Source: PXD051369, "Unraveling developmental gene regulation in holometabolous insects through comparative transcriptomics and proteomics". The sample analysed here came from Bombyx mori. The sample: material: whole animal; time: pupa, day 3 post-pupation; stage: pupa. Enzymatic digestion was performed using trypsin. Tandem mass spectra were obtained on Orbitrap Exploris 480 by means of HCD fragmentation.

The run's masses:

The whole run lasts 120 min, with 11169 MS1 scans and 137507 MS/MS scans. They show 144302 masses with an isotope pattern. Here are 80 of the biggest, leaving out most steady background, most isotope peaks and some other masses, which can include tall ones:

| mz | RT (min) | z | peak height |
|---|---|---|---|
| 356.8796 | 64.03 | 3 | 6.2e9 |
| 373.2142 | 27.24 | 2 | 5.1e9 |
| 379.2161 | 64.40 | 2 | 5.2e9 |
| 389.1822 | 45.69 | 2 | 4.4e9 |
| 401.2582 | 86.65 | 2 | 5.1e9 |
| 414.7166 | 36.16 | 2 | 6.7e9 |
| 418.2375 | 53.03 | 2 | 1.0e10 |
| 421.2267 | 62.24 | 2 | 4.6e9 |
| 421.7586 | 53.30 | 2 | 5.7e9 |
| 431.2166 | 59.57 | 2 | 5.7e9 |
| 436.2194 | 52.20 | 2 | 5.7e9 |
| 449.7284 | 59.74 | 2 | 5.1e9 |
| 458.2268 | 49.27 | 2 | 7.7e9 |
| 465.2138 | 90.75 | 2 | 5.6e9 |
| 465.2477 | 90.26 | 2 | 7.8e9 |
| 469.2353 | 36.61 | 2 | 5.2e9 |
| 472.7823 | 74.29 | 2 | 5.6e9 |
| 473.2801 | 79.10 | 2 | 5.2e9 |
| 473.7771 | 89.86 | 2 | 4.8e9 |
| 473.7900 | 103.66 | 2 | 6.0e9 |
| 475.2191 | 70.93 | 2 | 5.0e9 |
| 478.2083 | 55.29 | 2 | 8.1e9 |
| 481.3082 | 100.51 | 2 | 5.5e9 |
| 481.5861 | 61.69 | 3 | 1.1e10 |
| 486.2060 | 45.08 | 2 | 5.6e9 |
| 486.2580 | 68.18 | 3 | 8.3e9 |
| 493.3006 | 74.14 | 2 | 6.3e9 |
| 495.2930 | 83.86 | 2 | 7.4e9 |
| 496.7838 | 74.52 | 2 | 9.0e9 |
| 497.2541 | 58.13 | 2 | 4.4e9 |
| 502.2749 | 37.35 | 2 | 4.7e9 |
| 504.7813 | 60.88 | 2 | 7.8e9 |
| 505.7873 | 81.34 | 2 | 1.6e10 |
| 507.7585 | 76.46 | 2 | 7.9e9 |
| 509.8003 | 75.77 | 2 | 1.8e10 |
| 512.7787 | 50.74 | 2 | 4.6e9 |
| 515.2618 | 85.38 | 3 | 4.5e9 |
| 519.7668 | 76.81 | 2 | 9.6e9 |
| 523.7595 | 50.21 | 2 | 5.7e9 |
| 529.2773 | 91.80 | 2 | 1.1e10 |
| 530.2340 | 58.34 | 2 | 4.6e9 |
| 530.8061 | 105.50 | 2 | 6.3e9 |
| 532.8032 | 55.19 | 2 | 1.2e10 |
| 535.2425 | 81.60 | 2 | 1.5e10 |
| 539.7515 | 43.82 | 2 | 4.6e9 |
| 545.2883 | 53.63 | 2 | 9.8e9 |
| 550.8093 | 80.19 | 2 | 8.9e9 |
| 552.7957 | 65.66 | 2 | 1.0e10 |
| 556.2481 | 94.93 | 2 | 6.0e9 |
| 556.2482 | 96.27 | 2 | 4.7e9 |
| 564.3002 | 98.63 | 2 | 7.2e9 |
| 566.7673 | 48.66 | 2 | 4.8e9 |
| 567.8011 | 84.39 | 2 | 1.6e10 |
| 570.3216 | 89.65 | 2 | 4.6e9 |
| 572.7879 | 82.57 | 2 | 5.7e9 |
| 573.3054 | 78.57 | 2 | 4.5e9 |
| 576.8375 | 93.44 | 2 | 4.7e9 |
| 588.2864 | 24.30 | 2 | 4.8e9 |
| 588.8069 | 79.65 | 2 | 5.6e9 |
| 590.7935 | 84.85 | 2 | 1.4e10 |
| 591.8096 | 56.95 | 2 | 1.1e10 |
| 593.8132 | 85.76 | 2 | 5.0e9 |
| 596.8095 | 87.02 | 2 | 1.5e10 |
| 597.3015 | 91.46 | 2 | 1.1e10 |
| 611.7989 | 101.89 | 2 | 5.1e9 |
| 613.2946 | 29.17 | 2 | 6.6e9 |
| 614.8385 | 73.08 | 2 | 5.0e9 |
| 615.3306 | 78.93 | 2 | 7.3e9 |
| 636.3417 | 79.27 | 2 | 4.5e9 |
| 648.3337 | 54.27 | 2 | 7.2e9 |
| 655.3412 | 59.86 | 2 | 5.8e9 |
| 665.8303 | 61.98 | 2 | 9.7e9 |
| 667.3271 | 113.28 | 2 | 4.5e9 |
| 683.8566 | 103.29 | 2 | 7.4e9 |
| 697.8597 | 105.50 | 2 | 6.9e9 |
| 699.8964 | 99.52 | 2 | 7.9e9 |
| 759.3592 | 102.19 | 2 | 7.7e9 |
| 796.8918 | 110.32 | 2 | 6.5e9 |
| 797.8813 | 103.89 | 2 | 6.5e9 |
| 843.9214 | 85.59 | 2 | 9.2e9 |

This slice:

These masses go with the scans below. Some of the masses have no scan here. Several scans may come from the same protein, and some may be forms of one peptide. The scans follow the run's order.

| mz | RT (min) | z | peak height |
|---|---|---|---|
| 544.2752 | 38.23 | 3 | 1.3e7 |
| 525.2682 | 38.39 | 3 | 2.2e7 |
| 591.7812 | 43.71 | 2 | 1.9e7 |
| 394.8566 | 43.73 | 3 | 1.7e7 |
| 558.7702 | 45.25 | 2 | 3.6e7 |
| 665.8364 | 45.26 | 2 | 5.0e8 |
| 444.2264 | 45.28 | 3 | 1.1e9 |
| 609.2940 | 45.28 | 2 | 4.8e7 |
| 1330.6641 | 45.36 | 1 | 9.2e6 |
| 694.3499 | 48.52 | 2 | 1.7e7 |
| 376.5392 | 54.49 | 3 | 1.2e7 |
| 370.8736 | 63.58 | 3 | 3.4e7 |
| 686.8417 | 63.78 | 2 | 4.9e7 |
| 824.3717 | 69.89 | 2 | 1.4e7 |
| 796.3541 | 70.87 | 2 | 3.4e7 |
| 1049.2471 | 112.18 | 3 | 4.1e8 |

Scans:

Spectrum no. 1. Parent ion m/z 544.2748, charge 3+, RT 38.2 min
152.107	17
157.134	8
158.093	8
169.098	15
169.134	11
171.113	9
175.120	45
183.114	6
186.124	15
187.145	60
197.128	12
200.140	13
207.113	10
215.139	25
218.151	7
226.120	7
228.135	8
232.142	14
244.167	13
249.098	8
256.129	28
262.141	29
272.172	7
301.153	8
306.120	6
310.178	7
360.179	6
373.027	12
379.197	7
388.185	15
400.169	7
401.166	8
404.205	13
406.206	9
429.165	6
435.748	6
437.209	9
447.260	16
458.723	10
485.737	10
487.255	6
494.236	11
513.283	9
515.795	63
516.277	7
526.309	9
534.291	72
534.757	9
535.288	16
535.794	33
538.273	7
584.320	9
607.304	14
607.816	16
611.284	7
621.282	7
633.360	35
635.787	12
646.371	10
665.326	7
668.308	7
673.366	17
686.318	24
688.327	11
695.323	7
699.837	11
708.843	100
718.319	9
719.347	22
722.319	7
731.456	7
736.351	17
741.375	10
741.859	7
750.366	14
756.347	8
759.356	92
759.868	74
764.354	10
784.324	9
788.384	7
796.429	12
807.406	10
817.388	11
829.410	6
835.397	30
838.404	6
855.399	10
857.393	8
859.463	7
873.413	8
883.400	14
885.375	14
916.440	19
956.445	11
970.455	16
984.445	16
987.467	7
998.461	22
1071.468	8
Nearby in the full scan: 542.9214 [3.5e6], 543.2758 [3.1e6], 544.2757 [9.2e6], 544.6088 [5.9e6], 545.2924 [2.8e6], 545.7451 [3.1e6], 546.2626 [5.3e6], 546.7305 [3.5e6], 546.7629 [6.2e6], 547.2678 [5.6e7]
Proposed peptide: LTSDRDFYVSK(cam)DK (prob. 0.70); else something unlisted (prob. 0.30)
From: Antichymotrypsin-2 (P80034), if the peptide is right
Annotated peaks: 708.843 y11 2+ | 759.356 y12 2+ | 534.291 y4 | 187.145 a2 | 633.360 y5 | 835.397 b7 | 262.141 y2 | 215.139 b2 | 998.461 b8 | 607.816 y9 2+ | 535.288 internal YVSK(cam) | 447.260 y3 | 388.185 internal SK(cam)D | 750.366 y12-H2O 2+ | 796.429 y6 | 197.128 b2-H2O | 699.837 y11-H2O 2+ | 817.388 b7-H2O | 688.327 b6 | 807.406 a7 | 516.277 y4-H2O | 538.273 precursor-H2O 3+ | 665.326 y10 2+ | 487.255 internal VSK(cam)D

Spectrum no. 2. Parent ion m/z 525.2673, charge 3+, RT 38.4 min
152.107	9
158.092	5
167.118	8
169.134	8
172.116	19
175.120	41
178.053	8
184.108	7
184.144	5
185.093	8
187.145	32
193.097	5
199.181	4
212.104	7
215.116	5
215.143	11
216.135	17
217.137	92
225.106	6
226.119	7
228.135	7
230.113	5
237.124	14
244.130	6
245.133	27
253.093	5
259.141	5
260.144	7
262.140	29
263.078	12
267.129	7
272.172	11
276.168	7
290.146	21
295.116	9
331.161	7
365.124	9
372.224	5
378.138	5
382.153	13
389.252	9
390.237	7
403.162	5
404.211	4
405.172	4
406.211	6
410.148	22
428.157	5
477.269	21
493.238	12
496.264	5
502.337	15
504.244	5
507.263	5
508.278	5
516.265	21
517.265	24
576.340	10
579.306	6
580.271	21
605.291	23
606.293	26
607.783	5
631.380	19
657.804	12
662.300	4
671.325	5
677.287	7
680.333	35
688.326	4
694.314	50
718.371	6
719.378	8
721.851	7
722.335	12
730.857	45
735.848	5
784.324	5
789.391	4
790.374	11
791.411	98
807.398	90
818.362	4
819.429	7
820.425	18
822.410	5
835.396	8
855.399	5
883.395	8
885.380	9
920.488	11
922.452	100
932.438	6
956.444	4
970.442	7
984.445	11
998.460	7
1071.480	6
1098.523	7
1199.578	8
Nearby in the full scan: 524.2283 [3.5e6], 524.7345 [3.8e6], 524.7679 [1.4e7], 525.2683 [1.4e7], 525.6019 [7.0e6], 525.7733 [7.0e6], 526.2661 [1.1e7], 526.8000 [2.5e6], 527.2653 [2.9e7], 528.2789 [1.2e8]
Proposed peptide: LTSDRDFYVSKDK (prob. 0.99)
From: Antichymotrypsin-2 (P80034)
Annotated peaks: 807.398 a7 | 730.857 y12 2+ | 680.333 y11 2+ | 187.145 a2 | 262.140 y2 | 477.269 y4 | 215.143 b2 | 576.340 y5 | 835.396 b7 | 721.851 y12-H2O 2+ | 390.237 y3 | 998.460 b8 | 244.130 y2-H2O | 579.306 y9 2+ | 671.325 y11-H2O 2+ | 372.224 y3-H2O | 688.326 b6 | 818.362 b7-NH3

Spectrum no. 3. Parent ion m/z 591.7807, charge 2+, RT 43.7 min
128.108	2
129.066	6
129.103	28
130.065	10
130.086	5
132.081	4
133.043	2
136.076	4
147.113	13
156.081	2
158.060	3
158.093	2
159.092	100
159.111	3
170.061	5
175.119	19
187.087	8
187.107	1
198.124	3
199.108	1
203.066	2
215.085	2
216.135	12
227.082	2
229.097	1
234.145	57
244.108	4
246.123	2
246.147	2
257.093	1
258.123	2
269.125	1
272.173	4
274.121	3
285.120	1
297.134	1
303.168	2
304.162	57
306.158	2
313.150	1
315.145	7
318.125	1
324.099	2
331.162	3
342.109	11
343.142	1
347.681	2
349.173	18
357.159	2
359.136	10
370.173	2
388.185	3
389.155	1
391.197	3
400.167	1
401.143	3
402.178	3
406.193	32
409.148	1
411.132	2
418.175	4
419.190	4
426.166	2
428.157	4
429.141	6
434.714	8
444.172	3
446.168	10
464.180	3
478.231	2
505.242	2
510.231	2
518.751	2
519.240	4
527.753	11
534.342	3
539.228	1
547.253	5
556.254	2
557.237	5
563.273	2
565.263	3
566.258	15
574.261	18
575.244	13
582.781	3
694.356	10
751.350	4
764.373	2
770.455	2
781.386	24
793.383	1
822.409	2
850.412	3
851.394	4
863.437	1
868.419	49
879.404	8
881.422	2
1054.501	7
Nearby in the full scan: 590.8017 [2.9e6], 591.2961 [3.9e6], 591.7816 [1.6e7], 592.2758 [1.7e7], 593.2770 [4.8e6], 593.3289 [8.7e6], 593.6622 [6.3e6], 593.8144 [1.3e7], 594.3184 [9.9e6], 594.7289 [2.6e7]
Proposed peptide: GAWSSKFDER (prob. 0.99)
From: Antichymotrypsin-2 (P80034)
Annotated peaks: 159.092 immonium W | 304.162 y2 | 868.419 y7 | 781.386 y6 | 175.119 y1 | 566.258 y4 | 216.135 internal SK | 527.753 y8 2+ | 694.356 y5 | 879.404 b8 | 434.714 y7 2+ | 1054.501 y8 | 315.145 b3 | 129.066 b2 | 419.190 y3 | 519.240 y8-NH3 2+ | 851.394 y7-NH3 | 402.178 b4 | 850.412 y7-H2O | 274.121 internal WS | 582.781 precursor-H2O 2+ | 391.197 y6 2+ | 198.124 internal SK-H2O | 158.093 y1-NH3 | 764.373 b7 | 563.273 y9 2+ | 303.168 internal SSK | 347.681 y5 2+ | 258.123 internal AW | 478.231 internal SKFD | 518.751 y8-H2O 2+ | 246.123 internal WS-CO | 297.134 b3-H2O

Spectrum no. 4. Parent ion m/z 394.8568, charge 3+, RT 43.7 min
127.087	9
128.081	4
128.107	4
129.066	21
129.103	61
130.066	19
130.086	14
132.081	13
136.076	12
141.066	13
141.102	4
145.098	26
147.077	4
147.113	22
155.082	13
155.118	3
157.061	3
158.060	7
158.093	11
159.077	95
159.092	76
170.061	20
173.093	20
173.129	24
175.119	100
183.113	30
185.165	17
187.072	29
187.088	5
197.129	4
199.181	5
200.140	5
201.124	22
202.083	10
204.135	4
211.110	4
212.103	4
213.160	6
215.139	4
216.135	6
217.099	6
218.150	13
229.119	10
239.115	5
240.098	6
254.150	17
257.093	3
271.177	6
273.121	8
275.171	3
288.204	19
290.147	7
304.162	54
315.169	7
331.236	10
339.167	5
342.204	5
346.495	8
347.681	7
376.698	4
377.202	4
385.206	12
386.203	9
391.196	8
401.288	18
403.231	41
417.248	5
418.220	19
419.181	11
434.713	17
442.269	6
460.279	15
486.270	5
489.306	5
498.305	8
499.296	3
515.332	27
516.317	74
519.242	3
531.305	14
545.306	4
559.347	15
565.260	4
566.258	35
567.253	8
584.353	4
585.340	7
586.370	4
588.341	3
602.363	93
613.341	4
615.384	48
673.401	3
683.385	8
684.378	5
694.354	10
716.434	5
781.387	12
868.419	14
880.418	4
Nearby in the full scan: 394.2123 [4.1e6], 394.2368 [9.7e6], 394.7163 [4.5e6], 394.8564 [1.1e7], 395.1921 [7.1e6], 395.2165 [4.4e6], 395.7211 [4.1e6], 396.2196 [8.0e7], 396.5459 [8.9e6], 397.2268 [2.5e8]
The same neutral mass as scan 3, at another charge and at about the same time. Recurring here: that scan's y2, y4, y5, y5 2+, y6, y6 2+, y7 and y7 2+.
Proposed peptide: GAWSSKFDER (prob. 0.99)
From: Antichymotrypsin-2 (P80034)
Annotated peaks: 175.119 y1 | 159.092 immonium W | 304.162 y2 | 566.258 y4 | 129.066 b2 | 434.713 y7 2+ | 868.419 y7 | 781.387 y6 | 158.093 y1-NH3 | 694.354 y5 | 391.196 y6 2+ | 347.681 y5 2+ | 339.167 y5-NH3 2+ | 519.242 y8-NH3 2+

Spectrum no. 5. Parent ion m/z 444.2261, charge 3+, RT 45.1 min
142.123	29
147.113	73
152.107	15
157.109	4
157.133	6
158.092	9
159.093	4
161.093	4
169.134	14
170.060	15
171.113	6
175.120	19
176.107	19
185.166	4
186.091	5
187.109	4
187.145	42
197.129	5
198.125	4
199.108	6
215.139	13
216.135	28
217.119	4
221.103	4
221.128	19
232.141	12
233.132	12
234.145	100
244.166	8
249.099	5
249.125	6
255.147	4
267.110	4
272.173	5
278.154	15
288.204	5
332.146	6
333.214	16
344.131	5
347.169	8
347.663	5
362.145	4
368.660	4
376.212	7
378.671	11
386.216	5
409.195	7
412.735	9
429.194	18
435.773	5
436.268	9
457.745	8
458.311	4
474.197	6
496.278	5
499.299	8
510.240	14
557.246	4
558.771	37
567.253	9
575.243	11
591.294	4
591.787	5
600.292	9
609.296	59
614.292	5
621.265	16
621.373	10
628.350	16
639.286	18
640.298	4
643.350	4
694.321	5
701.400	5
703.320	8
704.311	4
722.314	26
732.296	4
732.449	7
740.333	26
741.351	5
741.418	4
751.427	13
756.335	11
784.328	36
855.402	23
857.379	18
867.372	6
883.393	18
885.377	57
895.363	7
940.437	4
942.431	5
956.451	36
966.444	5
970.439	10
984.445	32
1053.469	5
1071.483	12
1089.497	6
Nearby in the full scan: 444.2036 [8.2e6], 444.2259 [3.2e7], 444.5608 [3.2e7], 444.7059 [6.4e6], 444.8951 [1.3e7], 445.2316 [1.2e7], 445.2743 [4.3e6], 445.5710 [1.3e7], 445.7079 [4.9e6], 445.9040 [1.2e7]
Compared with scan 2, this peptide measures about 243.12 Da lighter. Recurring here: scan 2's b2. Shifted by that mass, divided by the ion's charge: that scan's y3 to 147.113 (y1 here), y4 to 234.145 (y2 here), y5 to 333.214 (y3 here), y9 2+ to 457.745 (y7 2+ here), y11 2+ to 558.771 (y9 2+ here).
Proposed peptide: LTSDRDFYVSK (prob. 0.99)
From: Antichymotrypsin-2 (P80034)
Annotated peaks: 234.145 y2 | 147.113 y1 | 609.296 y10 2+ | 187.145 a2 | 558.771 y9 2+ | 216.135 y2-H2O | 333.214 y3 | 215.139 b2 | 600.292 y10-H2O 2+ | 457.745 y7 2+ | 409.195 b7-H2O 2+ | 474.197 internal SDRD | 741.351 y6-NH3 | 496.278 y4 | 197.129 b2-H2O | 217.119 y2-NH3 | 643.350 y5

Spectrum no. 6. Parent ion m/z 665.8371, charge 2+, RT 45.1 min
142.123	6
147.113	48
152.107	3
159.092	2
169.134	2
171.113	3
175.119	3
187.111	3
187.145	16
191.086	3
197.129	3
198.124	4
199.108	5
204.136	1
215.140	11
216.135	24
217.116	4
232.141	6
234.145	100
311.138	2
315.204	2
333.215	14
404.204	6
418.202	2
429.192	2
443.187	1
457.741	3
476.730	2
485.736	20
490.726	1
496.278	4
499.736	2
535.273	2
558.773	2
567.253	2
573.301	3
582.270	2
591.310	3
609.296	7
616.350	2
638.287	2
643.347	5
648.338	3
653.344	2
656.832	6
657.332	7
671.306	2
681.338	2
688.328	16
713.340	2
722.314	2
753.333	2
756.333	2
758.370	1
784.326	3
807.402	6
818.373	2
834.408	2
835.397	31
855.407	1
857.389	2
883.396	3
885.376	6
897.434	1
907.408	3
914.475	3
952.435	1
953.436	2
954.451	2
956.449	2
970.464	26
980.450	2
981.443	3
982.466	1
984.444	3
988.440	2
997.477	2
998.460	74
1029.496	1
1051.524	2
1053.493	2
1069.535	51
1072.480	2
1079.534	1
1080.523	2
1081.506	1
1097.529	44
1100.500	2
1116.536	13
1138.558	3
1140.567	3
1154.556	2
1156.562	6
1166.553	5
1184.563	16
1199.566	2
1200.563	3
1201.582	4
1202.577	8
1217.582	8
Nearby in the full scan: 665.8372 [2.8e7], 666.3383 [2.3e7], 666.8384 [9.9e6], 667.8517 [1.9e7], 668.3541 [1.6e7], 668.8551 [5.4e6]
The same neutral mass as scan 5, in a different charge state and at about the same time. The peaks in common include that scan's y1, y2, y3, y4, y5, y7 2+, y9 2+ and y10 2+.
Proposed peptide: LTSDRDFYVSK (prob. 0.99)
From: Antichymotrypsin-2 (P80034)
Annotated peaks: 234.145 y2 | 998.460 b8 | 1069.535 a9 | 147.113 y1 | 1097.529 b9 | 835.397 b7 | 970.464 a8 | 216.135 y2-H2O | 187.145 a2 | 1184.563 b10 | 688.328 b6 | 333.215 y3 | 1116.536 y9 | 215.140 b2 | 1217.582 y10 | 657.332 precursor-H2O 2+ M+1 | 609.296 y10 2+ | 656.832 precursor-H2O 2+ | 807.402 a7 | 1156.562 a10 | 1166.553 b10-H2O | 643.347 y5 | 496.278 y4 | 217.116 y2-NH3 | 197.129 b2-H2O | 457.741 y7 2+ | 914.475 y7 | 573.301 b5 | 981.443 b8-NH3 | 1200.563 y10-NH3 | 499.736 b8 2+ | 418.202 b7 2+ | 558.773 y9 2+ | 980.450 b8-H2O | 315.204 y3-H2O | 311.138 internal FY | 1199.566 y10-H2O | 818.373 b7-NH3 | 671.306 b6-NH3 | 582.270 internal RDFY | 490.726 b8-H2O 2+ | 1029.496 y8 | 758.370 y6

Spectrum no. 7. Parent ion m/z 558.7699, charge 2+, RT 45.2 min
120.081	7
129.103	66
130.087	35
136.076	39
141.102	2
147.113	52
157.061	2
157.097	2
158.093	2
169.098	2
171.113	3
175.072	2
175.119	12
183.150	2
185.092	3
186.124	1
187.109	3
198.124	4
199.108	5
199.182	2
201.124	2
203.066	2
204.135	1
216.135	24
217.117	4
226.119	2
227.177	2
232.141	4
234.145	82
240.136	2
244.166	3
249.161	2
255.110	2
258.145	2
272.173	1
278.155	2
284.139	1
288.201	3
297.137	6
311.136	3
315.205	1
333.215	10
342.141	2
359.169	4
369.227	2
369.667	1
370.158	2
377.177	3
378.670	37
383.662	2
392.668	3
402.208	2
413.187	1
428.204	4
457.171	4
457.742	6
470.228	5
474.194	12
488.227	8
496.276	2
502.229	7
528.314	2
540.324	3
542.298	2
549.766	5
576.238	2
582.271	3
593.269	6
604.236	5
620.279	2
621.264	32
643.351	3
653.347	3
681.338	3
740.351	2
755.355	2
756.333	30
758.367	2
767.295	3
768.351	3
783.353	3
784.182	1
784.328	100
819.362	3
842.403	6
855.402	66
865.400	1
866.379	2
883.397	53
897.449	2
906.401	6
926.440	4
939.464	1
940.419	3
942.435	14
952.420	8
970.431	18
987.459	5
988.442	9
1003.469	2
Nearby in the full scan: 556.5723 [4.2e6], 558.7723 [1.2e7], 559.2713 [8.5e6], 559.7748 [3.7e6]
Against scan 5, the neutral mass is about 214.13 Da lighter. The two peak together, so the shorter may have broken off the longer in the ion source. Shared peaks include scan 5's y1, y2, y3, y4, y5 and y7 2+.
Proposed peptide: SDRDFYVSK (prob. 0.99)
From: Antichymotrypsin-2 (P80034)
Annotated peaks: 784.328 b6 | 234.145 y2 | 855.402 a7 | 129.103 y1-H2O | 883.397 b7 | 147.113 y1 | 136.076 immonium Y | 130.087 y1-NH3 | 621.264 b5 | 756.333 a6 | 216.135 y2-H2O | 970.431 b8 | 942.435 a8 | 474.194 b4 | 333.215 y3 | 952.420 b8-H2O | 120.081 immonium F | 457.742 y7 2+ | 593.269 a5 | 549.766 precursor-H2O 2+ | 604.236 b5-NH3 | 359.169 b3 | 457.171 b4-NH3 | 217.117 y2-NH3 | 767.295 b6-NH3 | 311.136 b5 2+ | 187.109 internal VS | 582.271 internal RDFY | 392.668 b6 2+ | 643.351 y5 | 496.276 y4 | 175.072 a2 | 758.367 y6 | 897.449 y7-NH3 | 383.662 b6-H2O 2+ | 203.066 b2 | 169.098 internal VS-H2O | 342.141 b3-NH3 | 315.205 y3-H2O

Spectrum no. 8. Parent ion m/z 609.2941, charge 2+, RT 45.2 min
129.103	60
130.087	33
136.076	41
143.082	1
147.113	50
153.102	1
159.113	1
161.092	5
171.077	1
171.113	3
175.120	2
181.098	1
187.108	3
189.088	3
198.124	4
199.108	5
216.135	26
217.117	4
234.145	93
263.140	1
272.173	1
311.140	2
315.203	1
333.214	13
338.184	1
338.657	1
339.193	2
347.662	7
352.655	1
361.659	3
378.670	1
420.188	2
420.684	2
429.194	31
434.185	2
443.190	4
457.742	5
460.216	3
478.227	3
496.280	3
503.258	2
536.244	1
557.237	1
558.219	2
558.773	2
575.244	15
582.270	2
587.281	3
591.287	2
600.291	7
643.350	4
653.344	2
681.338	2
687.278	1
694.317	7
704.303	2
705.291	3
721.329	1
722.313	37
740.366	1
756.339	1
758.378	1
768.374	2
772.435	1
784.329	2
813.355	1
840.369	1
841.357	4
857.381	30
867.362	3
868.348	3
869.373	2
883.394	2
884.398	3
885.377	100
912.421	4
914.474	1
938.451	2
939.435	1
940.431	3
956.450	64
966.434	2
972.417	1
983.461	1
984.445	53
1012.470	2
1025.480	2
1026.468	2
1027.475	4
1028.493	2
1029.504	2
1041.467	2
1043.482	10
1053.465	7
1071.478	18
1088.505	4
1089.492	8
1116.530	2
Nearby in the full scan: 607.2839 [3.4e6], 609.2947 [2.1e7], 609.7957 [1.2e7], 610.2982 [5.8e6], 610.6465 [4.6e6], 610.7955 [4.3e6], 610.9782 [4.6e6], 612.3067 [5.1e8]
Compared with scan 7, this peptide measures about 101.05 Da heavier. The two peak together, so the shorter may have broken off the longer in the ion source. The peaks in common include that scan's y1, y2, y3, y4, y5, y6 and y7 2+. Shifted by that mass, divided by the ion's charge: that scan's b3 to 460.216 (b4 here), b4 to 575.244 (b5 here), b5 to 722.313 (b6 here), b5 2+ to 361.659 (b6 2+ here), b6 to 885.377 (b7 here).
Proposed peptide: TSDRDFYVSK (prob. 0.99)
From: Antichymotrypsin-2 (P80034)
Annotated peaks: 885.377 b7 | 234.145 y2 | 956.450 a8 | 129.103 y1-H2O | 984.445 b8 | 147.113 y1 | 136.076 immonium Y | 722.313 b6 | 130.087 y1-NH3 | 857.381 a7 | 216.135 y2-H2O | 1071.478 b9 | 575.244 b5 | 333.214 y3 | 1043.482 a9 | 694.317 a6 | 600.291 precursor-H2O 2+ | 1053.465 b9-H2O | 457.742 y7 2+ | 161.092 a2 | 217.117 y2-NH3 | 643.350 y5 | 443.190 b7 2+ | 460.216 b4 | 705.291 b6-NH3 | 496.280 y4 | 868.348 b7-NH3 | 189.088 b2 | 361.659 b6 2+ | 867.362 b7-H2O | 187.108 internal VS | 558.219 b5-NH3 | 1029.504 y8 | 434.185 b7-H2O 2+ | 1012.470 y8-NH3 | 582.270 internal RDFY | 966.434 b8-H2O | 1116.530 y9 | 558.773 y9 2+ | 311.140 internal FY | 704.303 b6-H2O | 315.203 y3-H2O | 758.378 y6 | 740.366 y6-H2O | 557.237 b5-H2O | 536.244 b9 2+ | 159.113 internal VS-CO | 352.655 b6-H2O 2+ | 263.140 internal YV | 914.474 y7 | 171.077 b2-H2O

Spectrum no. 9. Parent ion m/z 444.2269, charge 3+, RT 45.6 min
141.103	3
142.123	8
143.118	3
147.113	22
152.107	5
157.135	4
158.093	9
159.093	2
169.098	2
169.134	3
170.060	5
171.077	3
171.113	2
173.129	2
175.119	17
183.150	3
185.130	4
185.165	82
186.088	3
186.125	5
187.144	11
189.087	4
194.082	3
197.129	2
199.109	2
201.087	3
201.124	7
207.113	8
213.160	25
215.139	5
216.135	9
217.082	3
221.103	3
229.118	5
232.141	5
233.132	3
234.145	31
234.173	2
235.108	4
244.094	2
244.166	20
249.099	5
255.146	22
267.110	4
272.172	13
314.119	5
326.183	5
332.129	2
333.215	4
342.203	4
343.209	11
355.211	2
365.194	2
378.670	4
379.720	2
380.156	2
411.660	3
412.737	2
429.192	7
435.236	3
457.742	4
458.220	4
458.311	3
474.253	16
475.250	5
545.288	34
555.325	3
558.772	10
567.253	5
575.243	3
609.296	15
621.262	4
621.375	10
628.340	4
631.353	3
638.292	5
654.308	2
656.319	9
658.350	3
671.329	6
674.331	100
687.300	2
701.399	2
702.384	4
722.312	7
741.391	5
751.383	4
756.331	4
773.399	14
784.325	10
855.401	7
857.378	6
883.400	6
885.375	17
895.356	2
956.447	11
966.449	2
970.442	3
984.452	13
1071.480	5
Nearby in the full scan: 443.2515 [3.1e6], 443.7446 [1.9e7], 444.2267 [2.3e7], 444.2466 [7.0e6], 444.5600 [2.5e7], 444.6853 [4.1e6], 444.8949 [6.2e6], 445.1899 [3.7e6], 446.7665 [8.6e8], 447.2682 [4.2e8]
The same neutral mass as scan 6, at another charge. The peaks in common include that scan's b2, y1, y2, y3, y7 2+, y9 2+ and y10 2+.
Proposed peptide: LTSDRDFYVSK (prob. 0.90)
From: Antichymotrypsin-2 (P80034)
Annotated peaks: 234.145 y2 | 147.113 y1 | 609.296 y10 2+ | 187.144 a2 | 558.772 y9 2+ | 216.135 y2-H2O | 215.139 b2 | 333.215 y3 | 457.742 y7 2+ | 197.129 b2-H2O

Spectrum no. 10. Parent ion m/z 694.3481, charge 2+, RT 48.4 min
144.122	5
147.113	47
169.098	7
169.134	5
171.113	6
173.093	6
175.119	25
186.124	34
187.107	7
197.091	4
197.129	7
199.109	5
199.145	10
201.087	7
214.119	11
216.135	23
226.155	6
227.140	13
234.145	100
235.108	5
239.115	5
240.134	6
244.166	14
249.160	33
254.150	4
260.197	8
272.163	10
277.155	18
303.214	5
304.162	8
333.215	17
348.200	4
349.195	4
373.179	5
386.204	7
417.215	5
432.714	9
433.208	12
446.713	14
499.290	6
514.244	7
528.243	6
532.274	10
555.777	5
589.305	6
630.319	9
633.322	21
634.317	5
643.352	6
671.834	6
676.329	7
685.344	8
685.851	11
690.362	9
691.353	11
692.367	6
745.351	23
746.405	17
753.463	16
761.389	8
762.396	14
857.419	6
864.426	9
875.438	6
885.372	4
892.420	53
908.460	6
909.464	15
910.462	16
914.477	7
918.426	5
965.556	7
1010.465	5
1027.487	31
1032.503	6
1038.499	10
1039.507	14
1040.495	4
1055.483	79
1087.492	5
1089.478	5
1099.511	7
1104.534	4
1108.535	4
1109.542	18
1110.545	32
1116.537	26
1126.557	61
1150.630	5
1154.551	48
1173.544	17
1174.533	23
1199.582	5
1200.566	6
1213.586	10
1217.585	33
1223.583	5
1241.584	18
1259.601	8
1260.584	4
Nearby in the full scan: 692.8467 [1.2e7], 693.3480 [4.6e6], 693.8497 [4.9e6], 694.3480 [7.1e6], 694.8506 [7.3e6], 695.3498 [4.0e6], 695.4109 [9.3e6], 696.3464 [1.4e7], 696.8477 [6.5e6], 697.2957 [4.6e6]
Against scan 6, the neutral mass is about 57.02 Da heavier. The peaks in common include scan 6's y1, y2, y3, y5, y7, y9 and y10. Shifted by that mass, divided by the ion's charge: that scan's b2 to 272.163, b5 to 630.319, b6 to 745.351, b7 to 892.420, b7 2+ to 446.713.
Proposed peptide: (cam)-LTSDRDFYVSK (prob. 0.85); else something unlisted (prob. 0.15)
From: Antichymotrypsin-2 (P80034)
Annotated peaks: 234.145 y2 | 1055.483 b8 | 1126.557 a9 | 892.420 b7 | 1154.551 b9 | 147.113 y1 | 1217.585 y10 | 1027.487 a8 | 1116.537 y9 | 216.135 y2-H2O | 745.351 b6 | 1241.584 b10 | 333.215 y3 | 446.713 b7 2+ | 244.166 a2 | 685.851 precursor-H2O 2+ M+1 | 1213.586 a10 | 272.163 b2 | 630.319 b5 | 864.426 a7 | 685.344 precursor-H2O 2+ | 187.107 internal VS | 914.477 y7 | 1099.511 y9-NH3 | 169.098 internal VS-H2O | 528.243 b8 2+ | 171.113 b1 | 643.352 y5 | 1200.566 y10-NH3 | 373.179 b6 2+ | 1223.583 b10-H2O | 1199.582 y10-H2O | 254.150 b2-H2O

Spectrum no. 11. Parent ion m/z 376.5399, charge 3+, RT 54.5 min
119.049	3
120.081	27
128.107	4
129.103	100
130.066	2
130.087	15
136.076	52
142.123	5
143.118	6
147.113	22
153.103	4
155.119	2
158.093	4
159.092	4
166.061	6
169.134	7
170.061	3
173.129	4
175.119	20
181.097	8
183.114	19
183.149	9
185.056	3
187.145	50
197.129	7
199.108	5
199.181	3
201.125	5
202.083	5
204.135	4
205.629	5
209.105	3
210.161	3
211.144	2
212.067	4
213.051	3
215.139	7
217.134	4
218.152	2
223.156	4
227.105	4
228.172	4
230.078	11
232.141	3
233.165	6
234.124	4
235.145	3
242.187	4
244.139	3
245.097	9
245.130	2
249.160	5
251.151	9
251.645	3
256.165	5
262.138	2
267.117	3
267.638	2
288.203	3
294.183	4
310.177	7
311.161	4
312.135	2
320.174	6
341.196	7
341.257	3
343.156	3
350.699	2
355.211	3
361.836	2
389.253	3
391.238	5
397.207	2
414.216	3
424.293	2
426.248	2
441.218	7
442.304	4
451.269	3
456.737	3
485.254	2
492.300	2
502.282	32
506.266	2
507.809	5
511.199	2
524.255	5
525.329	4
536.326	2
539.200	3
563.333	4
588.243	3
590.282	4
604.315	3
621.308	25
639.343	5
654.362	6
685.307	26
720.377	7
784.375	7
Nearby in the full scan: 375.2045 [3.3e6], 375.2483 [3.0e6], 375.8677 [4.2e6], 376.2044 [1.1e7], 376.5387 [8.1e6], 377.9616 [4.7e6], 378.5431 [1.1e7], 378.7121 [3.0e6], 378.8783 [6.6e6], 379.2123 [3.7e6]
Proposed peptide: TIKVPM(ox)MYK via the M+1 peak (prob. 0.95)
From: Antichymotrypsin-2 (P80034)
Annotated peaks: 129.103 y1-H2O | 136.076 immonium Y | 187.145 a2 | 685.307 y5 | 621.308 y5-CH4SO | 147.113 y1 | 130.087 y1-NH3 | 310.177 y2 | 720.377 y6-CH4SO | 215.139 b2 | 441.218 y3 | 784.375 y6 | 197.129 b2-H2O | 524.255 y4-CH4SO | 442.304 b4 | 539.200 internal PM(ox)MY | 343.156 y5 2+ | 341.257 internal IKV | 456.737 y7 2+ | 424.293 b4-H2O

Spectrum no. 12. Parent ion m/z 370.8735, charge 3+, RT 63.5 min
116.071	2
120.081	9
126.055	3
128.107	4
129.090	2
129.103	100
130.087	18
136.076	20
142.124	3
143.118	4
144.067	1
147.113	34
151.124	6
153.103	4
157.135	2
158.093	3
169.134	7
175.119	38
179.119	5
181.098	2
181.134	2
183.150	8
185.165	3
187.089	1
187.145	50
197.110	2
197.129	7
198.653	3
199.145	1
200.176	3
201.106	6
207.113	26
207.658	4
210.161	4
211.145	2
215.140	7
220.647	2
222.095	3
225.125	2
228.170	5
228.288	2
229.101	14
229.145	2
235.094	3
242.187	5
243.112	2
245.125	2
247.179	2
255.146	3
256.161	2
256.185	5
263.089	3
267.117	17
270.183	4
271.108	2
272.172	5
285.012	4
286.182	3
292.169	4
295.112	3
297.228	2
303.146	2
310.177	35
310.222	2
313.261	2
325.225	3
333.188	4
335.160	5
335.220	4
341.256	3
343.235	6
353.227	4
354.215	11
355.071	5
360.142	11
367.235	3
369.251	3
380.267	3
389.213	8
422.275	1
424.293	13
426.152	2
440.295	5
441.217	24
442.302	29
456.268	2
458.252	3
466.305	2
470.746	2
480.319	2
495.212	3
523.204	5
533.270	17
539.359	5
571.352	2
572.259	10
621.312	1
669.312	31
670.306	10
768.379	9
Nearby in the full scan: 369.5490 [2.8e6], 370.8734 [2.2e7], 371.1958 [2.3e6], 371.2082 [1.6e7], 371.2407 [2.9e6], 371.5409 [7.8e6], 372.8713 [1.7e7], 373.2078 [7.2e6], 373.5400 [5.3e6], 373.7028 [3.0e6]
Proposed peptide: TIKVPMMYK (prob. 0.99)
From: Antichymotrypsin-2 (P80034)
Annotated peaks: 129.103 y1-H2O | 187.145 a2 | 310.177 y2 | 147.113 y1 | 669.312 y5 | 442.302 b4 | 441.217 y3 | 136.076 immonium Y | 130.087 y1-NH3 | 424.293 b4-H2O | 360.142 internal PMM | 572.259 y4 | 768.379 y6 | 215.140 b2 | 197.129 b2-H2O | 343.235 b3 | 335.160 y5 2+ | 539.359 b5 | 523.204 internal PMMY | 292.169 y2-H2O | 270.183 b5 2+ | 325.225 b3-H2O | 341.256 internal IKV | 456.268 internal KVPM | 426.152 internal MMY

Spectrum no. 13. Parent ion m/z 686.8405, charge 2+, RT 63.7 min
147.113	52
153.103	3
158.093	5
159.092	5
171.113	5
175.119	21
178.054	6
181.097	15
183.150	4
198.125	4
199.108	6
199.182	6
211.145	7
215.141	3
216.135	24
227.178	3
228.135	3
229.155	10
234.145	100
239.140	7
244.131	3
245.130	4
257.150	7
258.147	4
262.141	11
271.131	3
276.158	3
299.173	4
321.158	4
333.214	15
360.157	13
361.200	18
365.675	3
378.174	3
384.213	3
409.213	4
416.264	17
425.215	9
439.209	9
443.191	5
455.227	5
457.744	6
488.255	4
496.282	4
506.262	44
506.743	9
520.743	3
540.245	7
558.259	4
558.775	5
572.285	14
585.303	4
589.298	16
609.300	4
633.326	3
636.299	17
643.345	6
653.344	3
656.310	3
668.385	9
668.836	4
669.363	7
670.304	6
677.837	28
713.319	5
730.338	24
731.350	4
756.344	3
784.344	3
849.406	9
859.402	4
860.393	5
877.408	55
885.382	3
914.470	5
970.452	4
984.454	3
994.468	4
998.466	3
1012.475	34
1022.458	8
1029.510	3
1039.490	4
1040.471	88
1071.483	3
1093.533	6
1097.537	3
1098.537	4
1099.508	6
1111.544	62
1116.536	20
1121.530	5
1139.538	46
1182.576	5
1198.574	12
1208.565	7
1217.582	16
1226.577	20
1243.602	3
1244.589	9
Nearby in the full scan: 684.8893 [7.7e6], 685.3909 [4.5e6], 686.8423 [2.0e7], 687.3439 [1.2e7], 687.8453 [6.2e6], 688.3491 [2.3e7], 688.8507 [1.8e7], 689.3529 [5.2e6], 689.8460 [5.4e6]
Compared with scan 10, the neutral mass is about 15.02 Da lighter. Recurring here: scan 10's y1, y2, y3, y5, y7, y9 and y10. Shifted by that mass, divided by the ion's charge: that scan's b2 to 257.150, b6 to 730.338, b6 2+ to 365.675, b7 to 877.408, b7 2+ to 439.209.
Proposed peptide: (ac)-LTSDRDFYVSK (prob. 0.85); else something unlisted (prob. 0.15)
From: Antichymotrypsin-2 (P80034)
Annotated peaks: 234.145 y2 | 1040.471 b8 | 1111.544 a9 | 877.408 b7 | 147.113 y1 | 1139.538 b9 | 1012.475 y8-NH3 | 677.837 precursor-H2O 2+ | 216.135 y2-H2O | 730.338 b6 | 1116.536 y9 | 1226.577 b10 | 1217.582 y10 | 333.214 y3 | 1198.574 a10 | 229.155 a2 | 439.209 b7 2+ | 506.743 y8-NH3 2+ | 1022.458 b8-H2O | 1208.565 b10-H2O | 257.150 b2 | 239.140 b2-H2O | 643.345 y5 | 457.744 y7 2+ | 1099.508 y9-NH3 | 1121.530 b9-H2O | 914.470 y7 | 558.775 y9 2+ | 713.319 b6-NH3 | 860.393 b7-NH3 | 609.300 y10 2+ | 859.402 b7-H2O | 496.282 y4 | 1098.537 y9-H2O | 520.743 b8 2+ | 1029.510 y8 | 365.675 b6 2+

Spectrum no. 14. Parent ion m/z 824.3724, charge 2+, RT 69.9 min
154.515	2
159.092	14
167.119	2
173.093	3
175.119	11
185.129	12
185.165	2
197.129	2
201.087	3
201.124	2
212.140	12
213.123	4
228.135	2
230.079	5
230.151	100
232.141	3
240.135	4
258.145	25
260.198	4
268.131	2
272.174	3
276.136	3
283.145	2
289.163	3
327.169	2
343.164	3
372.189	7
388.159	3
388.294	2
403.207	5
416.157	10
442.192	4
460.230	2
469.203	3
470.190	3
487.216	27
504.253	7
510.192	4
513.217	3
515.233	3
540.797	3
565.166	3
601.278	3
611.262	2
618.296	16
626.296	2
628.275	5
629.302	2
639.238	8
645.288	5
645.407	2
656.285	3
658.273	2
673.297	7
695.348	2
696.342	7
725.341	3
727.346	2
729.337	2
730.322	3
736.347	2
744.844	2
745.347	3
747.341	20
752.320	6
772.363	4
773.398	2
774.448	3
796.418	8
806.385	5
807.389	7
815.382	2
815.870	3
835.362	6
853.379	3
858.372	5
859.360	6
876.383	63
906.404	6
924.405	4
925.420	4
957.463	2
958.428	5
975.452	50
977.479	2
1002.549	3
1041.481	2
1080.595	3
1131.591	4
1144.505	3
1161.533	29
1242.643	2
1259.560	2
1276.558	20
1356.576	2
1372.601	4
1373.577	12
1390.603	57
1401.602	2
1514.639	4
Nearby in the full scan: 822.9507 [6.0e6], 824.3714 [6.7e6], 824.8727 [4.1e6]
Proposed peptide: (cam)-SINDWVEENTNNR (prob. 0.60); else something unlisted (prob. 0.40)
From: Antichymotrypsin-2 (P80034), if the peptide is right
Annotated peaks: 230.151 a2 | 876.383 y7 | 1390.603 y11 | 975.452 y8 | 1161.533 y9 | 487.216 b4 | 258.145 b2 | 1276.558 y10 | 747.341 y6 | 618.296 y5 | 159.092 immonium W | 1373.577 y11-NH3 | 175.119 y1 | 416.157 internal NDW | 372.189 b3 | 504.253 y4 | 673.297 b5 | 859.360 y7-NH3 | 230.079 internal ND | 858.372 y7-H2O | 958.428 y8-NH3 | 403.207 y3 | 240.135 b2-H2O | 772.363 b6 | 1372.601 y11-H2O | 470.190 b4-NH3 | 289.163 y2 | 469.203 b4-H2O | 343.164 internal IND | 228.135 internal IN

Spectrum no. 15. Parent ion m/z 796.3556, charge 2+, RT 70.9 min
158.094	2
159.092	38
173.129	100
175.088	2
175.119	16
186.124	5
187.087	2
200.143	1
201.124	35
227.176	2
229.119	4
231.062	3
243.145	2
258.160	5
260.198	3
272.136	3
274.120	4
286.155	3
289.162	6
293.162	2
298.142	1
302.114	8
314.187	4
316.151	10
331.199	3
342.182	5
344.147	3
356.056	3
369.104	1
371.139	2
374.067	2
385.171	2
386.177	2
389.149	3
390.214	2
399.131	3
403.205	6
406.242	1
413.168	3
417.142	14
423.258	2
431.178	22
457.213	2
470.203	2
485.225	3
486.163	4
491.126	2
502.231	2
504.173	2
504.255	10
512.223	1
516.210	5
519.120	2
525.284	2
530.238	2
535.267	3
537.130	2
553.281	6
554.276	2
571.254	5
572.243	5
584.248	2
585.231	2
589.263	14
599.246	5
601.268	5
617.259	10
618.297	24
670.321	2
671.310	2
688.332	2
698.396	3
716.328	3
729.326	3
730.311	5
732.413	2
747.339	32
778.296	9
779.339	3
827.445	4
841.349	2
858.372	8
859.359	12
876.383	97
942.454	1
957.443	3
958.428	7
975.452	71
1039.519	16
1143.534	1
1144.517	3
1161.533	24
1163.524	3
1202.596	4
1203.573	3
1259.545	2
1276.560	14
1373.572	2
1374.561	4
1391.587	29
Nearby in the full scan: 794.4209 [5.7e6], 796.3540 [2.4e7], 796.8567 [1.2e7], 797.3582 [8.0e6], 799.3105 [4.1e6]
Proposed peptide: SIN(deam)DWVEENTNNR (prob. 0.99)
From: Antichymotrypsin-2 (P80034)
Annotated peaks: 173.129 a2 | 876.383 y7 | 975.452 y8 | 159.092 immonium W | 201.124 b2 | 747.339 y6 | 1391.587 y11 | 618.297 y5 | 1161.533 y9 | 431.178 b4 | 175.119 y1 | 589.263 a5 | 1276.560 y10 | 417.142 internal N(deam)DW | 859.359 y7-NH3 | 617.259 b5 | 316.151 b3 | 504.255 y4 | 858.372 y7-H2O | 302.114 internal DW | 958.428 y8-NH3 | 403.205 y3 | 289.162 y2 | 601.268 y5-NH3 | 599.246 b5-H2O | 258.160 internal WV-CO | 730.311 y6-NH3 | 516.210 internal N(deam)DWV | 274.120 internal DW-CO | 1374.561 y11-NH3 | 229.119 internal IN(deam) | 231.062 internal N(deam)D | 957.443 y8-H2O | 729.326 y6-H2O | 413.168 b4-H2O | 716.328 b6 | 344.147 internal IN(deam)D | 272.136 y2-NH3 | 286.155 internal WV | 386.177 y3-NH3 | 1373.572 y11-H2O | 158.094 y1-NH3 | 688.332 a6 | 298.142 b3-H2O

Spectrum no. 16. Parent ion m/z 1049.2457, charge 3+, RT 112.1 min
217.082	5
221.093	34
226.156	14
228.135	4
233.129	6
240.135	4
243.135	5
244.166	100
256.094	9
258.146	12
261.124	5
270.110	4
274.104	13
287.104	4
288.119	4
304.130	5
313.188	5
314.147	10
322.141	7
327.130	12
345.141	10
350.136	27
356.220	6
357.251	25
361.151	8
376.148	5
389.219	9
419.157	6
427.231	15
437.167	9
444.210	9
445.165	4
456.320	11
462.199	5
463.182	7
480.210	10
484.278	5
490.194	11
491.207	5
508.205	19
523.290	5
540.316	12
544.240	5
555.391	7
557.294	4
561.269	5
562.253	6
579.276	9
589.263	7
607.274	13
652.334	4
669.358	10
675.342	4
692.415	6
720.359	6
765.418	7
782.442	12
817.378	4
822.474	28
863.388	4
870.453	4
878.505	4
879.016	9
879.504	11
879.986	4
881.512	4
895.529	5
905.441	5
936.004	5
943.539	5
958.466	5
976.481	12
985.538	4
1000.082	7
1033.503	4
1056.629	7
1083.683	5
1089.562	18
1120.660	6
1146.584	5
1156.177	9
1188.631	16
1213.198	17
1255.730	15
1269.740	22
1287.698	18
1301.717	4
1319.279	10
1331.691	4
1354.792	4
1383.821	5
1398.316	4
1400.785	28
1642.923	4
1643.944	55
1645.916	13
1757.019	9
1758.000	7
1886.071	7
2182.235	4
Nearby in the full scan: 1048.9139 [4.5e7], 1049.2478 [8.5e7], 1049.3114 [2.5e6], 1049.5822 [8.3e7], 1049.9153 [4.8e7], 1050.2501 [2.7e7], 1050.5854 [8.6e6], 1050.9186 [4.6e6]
Proposed peptide: YGESAVLNAQLIEIPYKGDQSSLIVVLPK via the M+1 peak (prob. 0.99)
From: Antichymotrypsin-2 (P80034)
Annotated peaks: 244.166 y2 | 1643.944 y15 | 221.093 b2 | 822.474 y15 2+ | 350.136 b3 | 357.251 y3 | 1269.740 y23 2+ | 508.205 b5 | 1213.198 y22 2+ | 1255.730 y12 | 427.231 internal LNAQ | 226.156 y2-H2O | 274.104 internal GES | 607.274 b6 | 258.146 internal SAV | 456.320 y4 | 490.194 b5-H2O | 314.147 internal NAQ | 480.210 a5 | 1319.279 y24 2+ | 345.141 internal GESA | 879.016 y16 2+ | 256.094 internal GES-H2O | 437.167 b4 | 389.219 internal PYK | 1757.019 y16 | 579.276 a6 | 1156.177 y21 2+ | 322.141 a3 | 589.263 b6-H2O | 1056.629 y19 2+ | 555.391 y5 | 1886.071 y17 | 1000.082 y18 2+ | 1120.660 y20 2+ | 692.415 y13 2+ | 419.157 b4-H2O | 720.359 b7 | 356.220 internal LIE | 233.129 internal PY-CO | 217.082 internal ES | 1383.821 y13 | 1146.584 b11 | 561.269 internal PYKGD | 261.124 internal PY | 905.441 b9 | 1083.683 y10 | 943.539 y17 2+ | 484.278 internal QLIE | 243.135 internal IE | 313.188 internal AQL | 1033.503 b10 | 1354.792 y25 2+ | 270.110 internal ESA-H2O | 228.135 internal LN | 240.135 internal SAV-H2O | 1398.316 y26 2+ | 817.378 b8-NH3 | 288.119 internal ESA

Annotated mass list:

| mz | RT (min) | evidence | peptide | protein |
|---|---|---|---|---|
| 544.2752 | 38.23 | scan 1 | LTSDRDFYVSK(cam)DK (uncertain) | Antichymotrypsin-2 (P80034), if the peptide is right |
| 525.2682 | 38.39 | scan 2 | LTSDRDFYVSKDK | Antichymotrypsin-2 (P80034) |
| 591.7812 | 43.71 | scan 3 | GAWSSKFDER | Antichymotrypsin-2 (P80034) |
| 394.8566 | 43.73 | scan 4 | GAWSSKFDER | Antichymotrypsin-2 (P80034) |
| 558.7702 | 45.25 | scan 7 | SDRDFYVSK | Antichymotrypsin-2 (P80034) |
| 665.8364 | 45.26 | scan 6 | LTSDRDFYVSK | Antichymotrypsin-2 (P80034) |
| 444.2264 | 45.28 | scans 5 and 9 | LTSDRDFYVSK | Antichymotrypsin-2 (P80034) |
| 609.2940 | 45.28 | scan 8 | TSDRDFYVSK | Antichymotrypsin-2 (P80034) |
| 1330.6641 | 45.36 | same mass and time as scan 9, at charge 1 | LTSDRDFYVSK | Antichymotrypsin-2 (P80034) |
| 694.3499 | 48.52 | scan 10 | (cam)-LTSDRDFYVSK | Antichymotrypsin-2 (P80034) |
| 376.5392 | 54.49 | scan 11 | TIKVPM(ox)MYK via the M+1 peak | Antichymotrypsin-2 (P80034) |
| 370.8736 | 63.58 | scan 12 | TIKVPMMYK | Antichymotrypsin-2 (P80034) |
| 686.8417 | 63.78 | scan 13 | (ac)-LTSDRDFYVSK | Antichymotrypsin-2 (P80034) |
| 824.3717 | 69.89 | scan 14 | (cam)-SINDWVEENTNNR (uncertain) | Antichymotrypsin-2 (P80034), if the peptide is right |
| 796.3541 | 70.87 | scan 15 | SIN(deam)DWVEENTNNR | Antichymotrypsin-2 (P80034) |
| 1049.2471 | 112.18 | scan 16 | YGESAVLNAQLIEIPYKGDQSSLIVVLPK via the M+1 peak | Antichymotrypsin-2 (P80034) |

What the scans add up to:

- Scans 2, 3, 4, 5, 6, 7, 8, 9, 10, 11, 12, 13, 15 and 16: 8 peptides of Antichymotrypsin-2 (P80034). These scans cover residues 134-146, 172-203 and 209-237 of its 375 residues. Scans 1 and 14 may belong here too.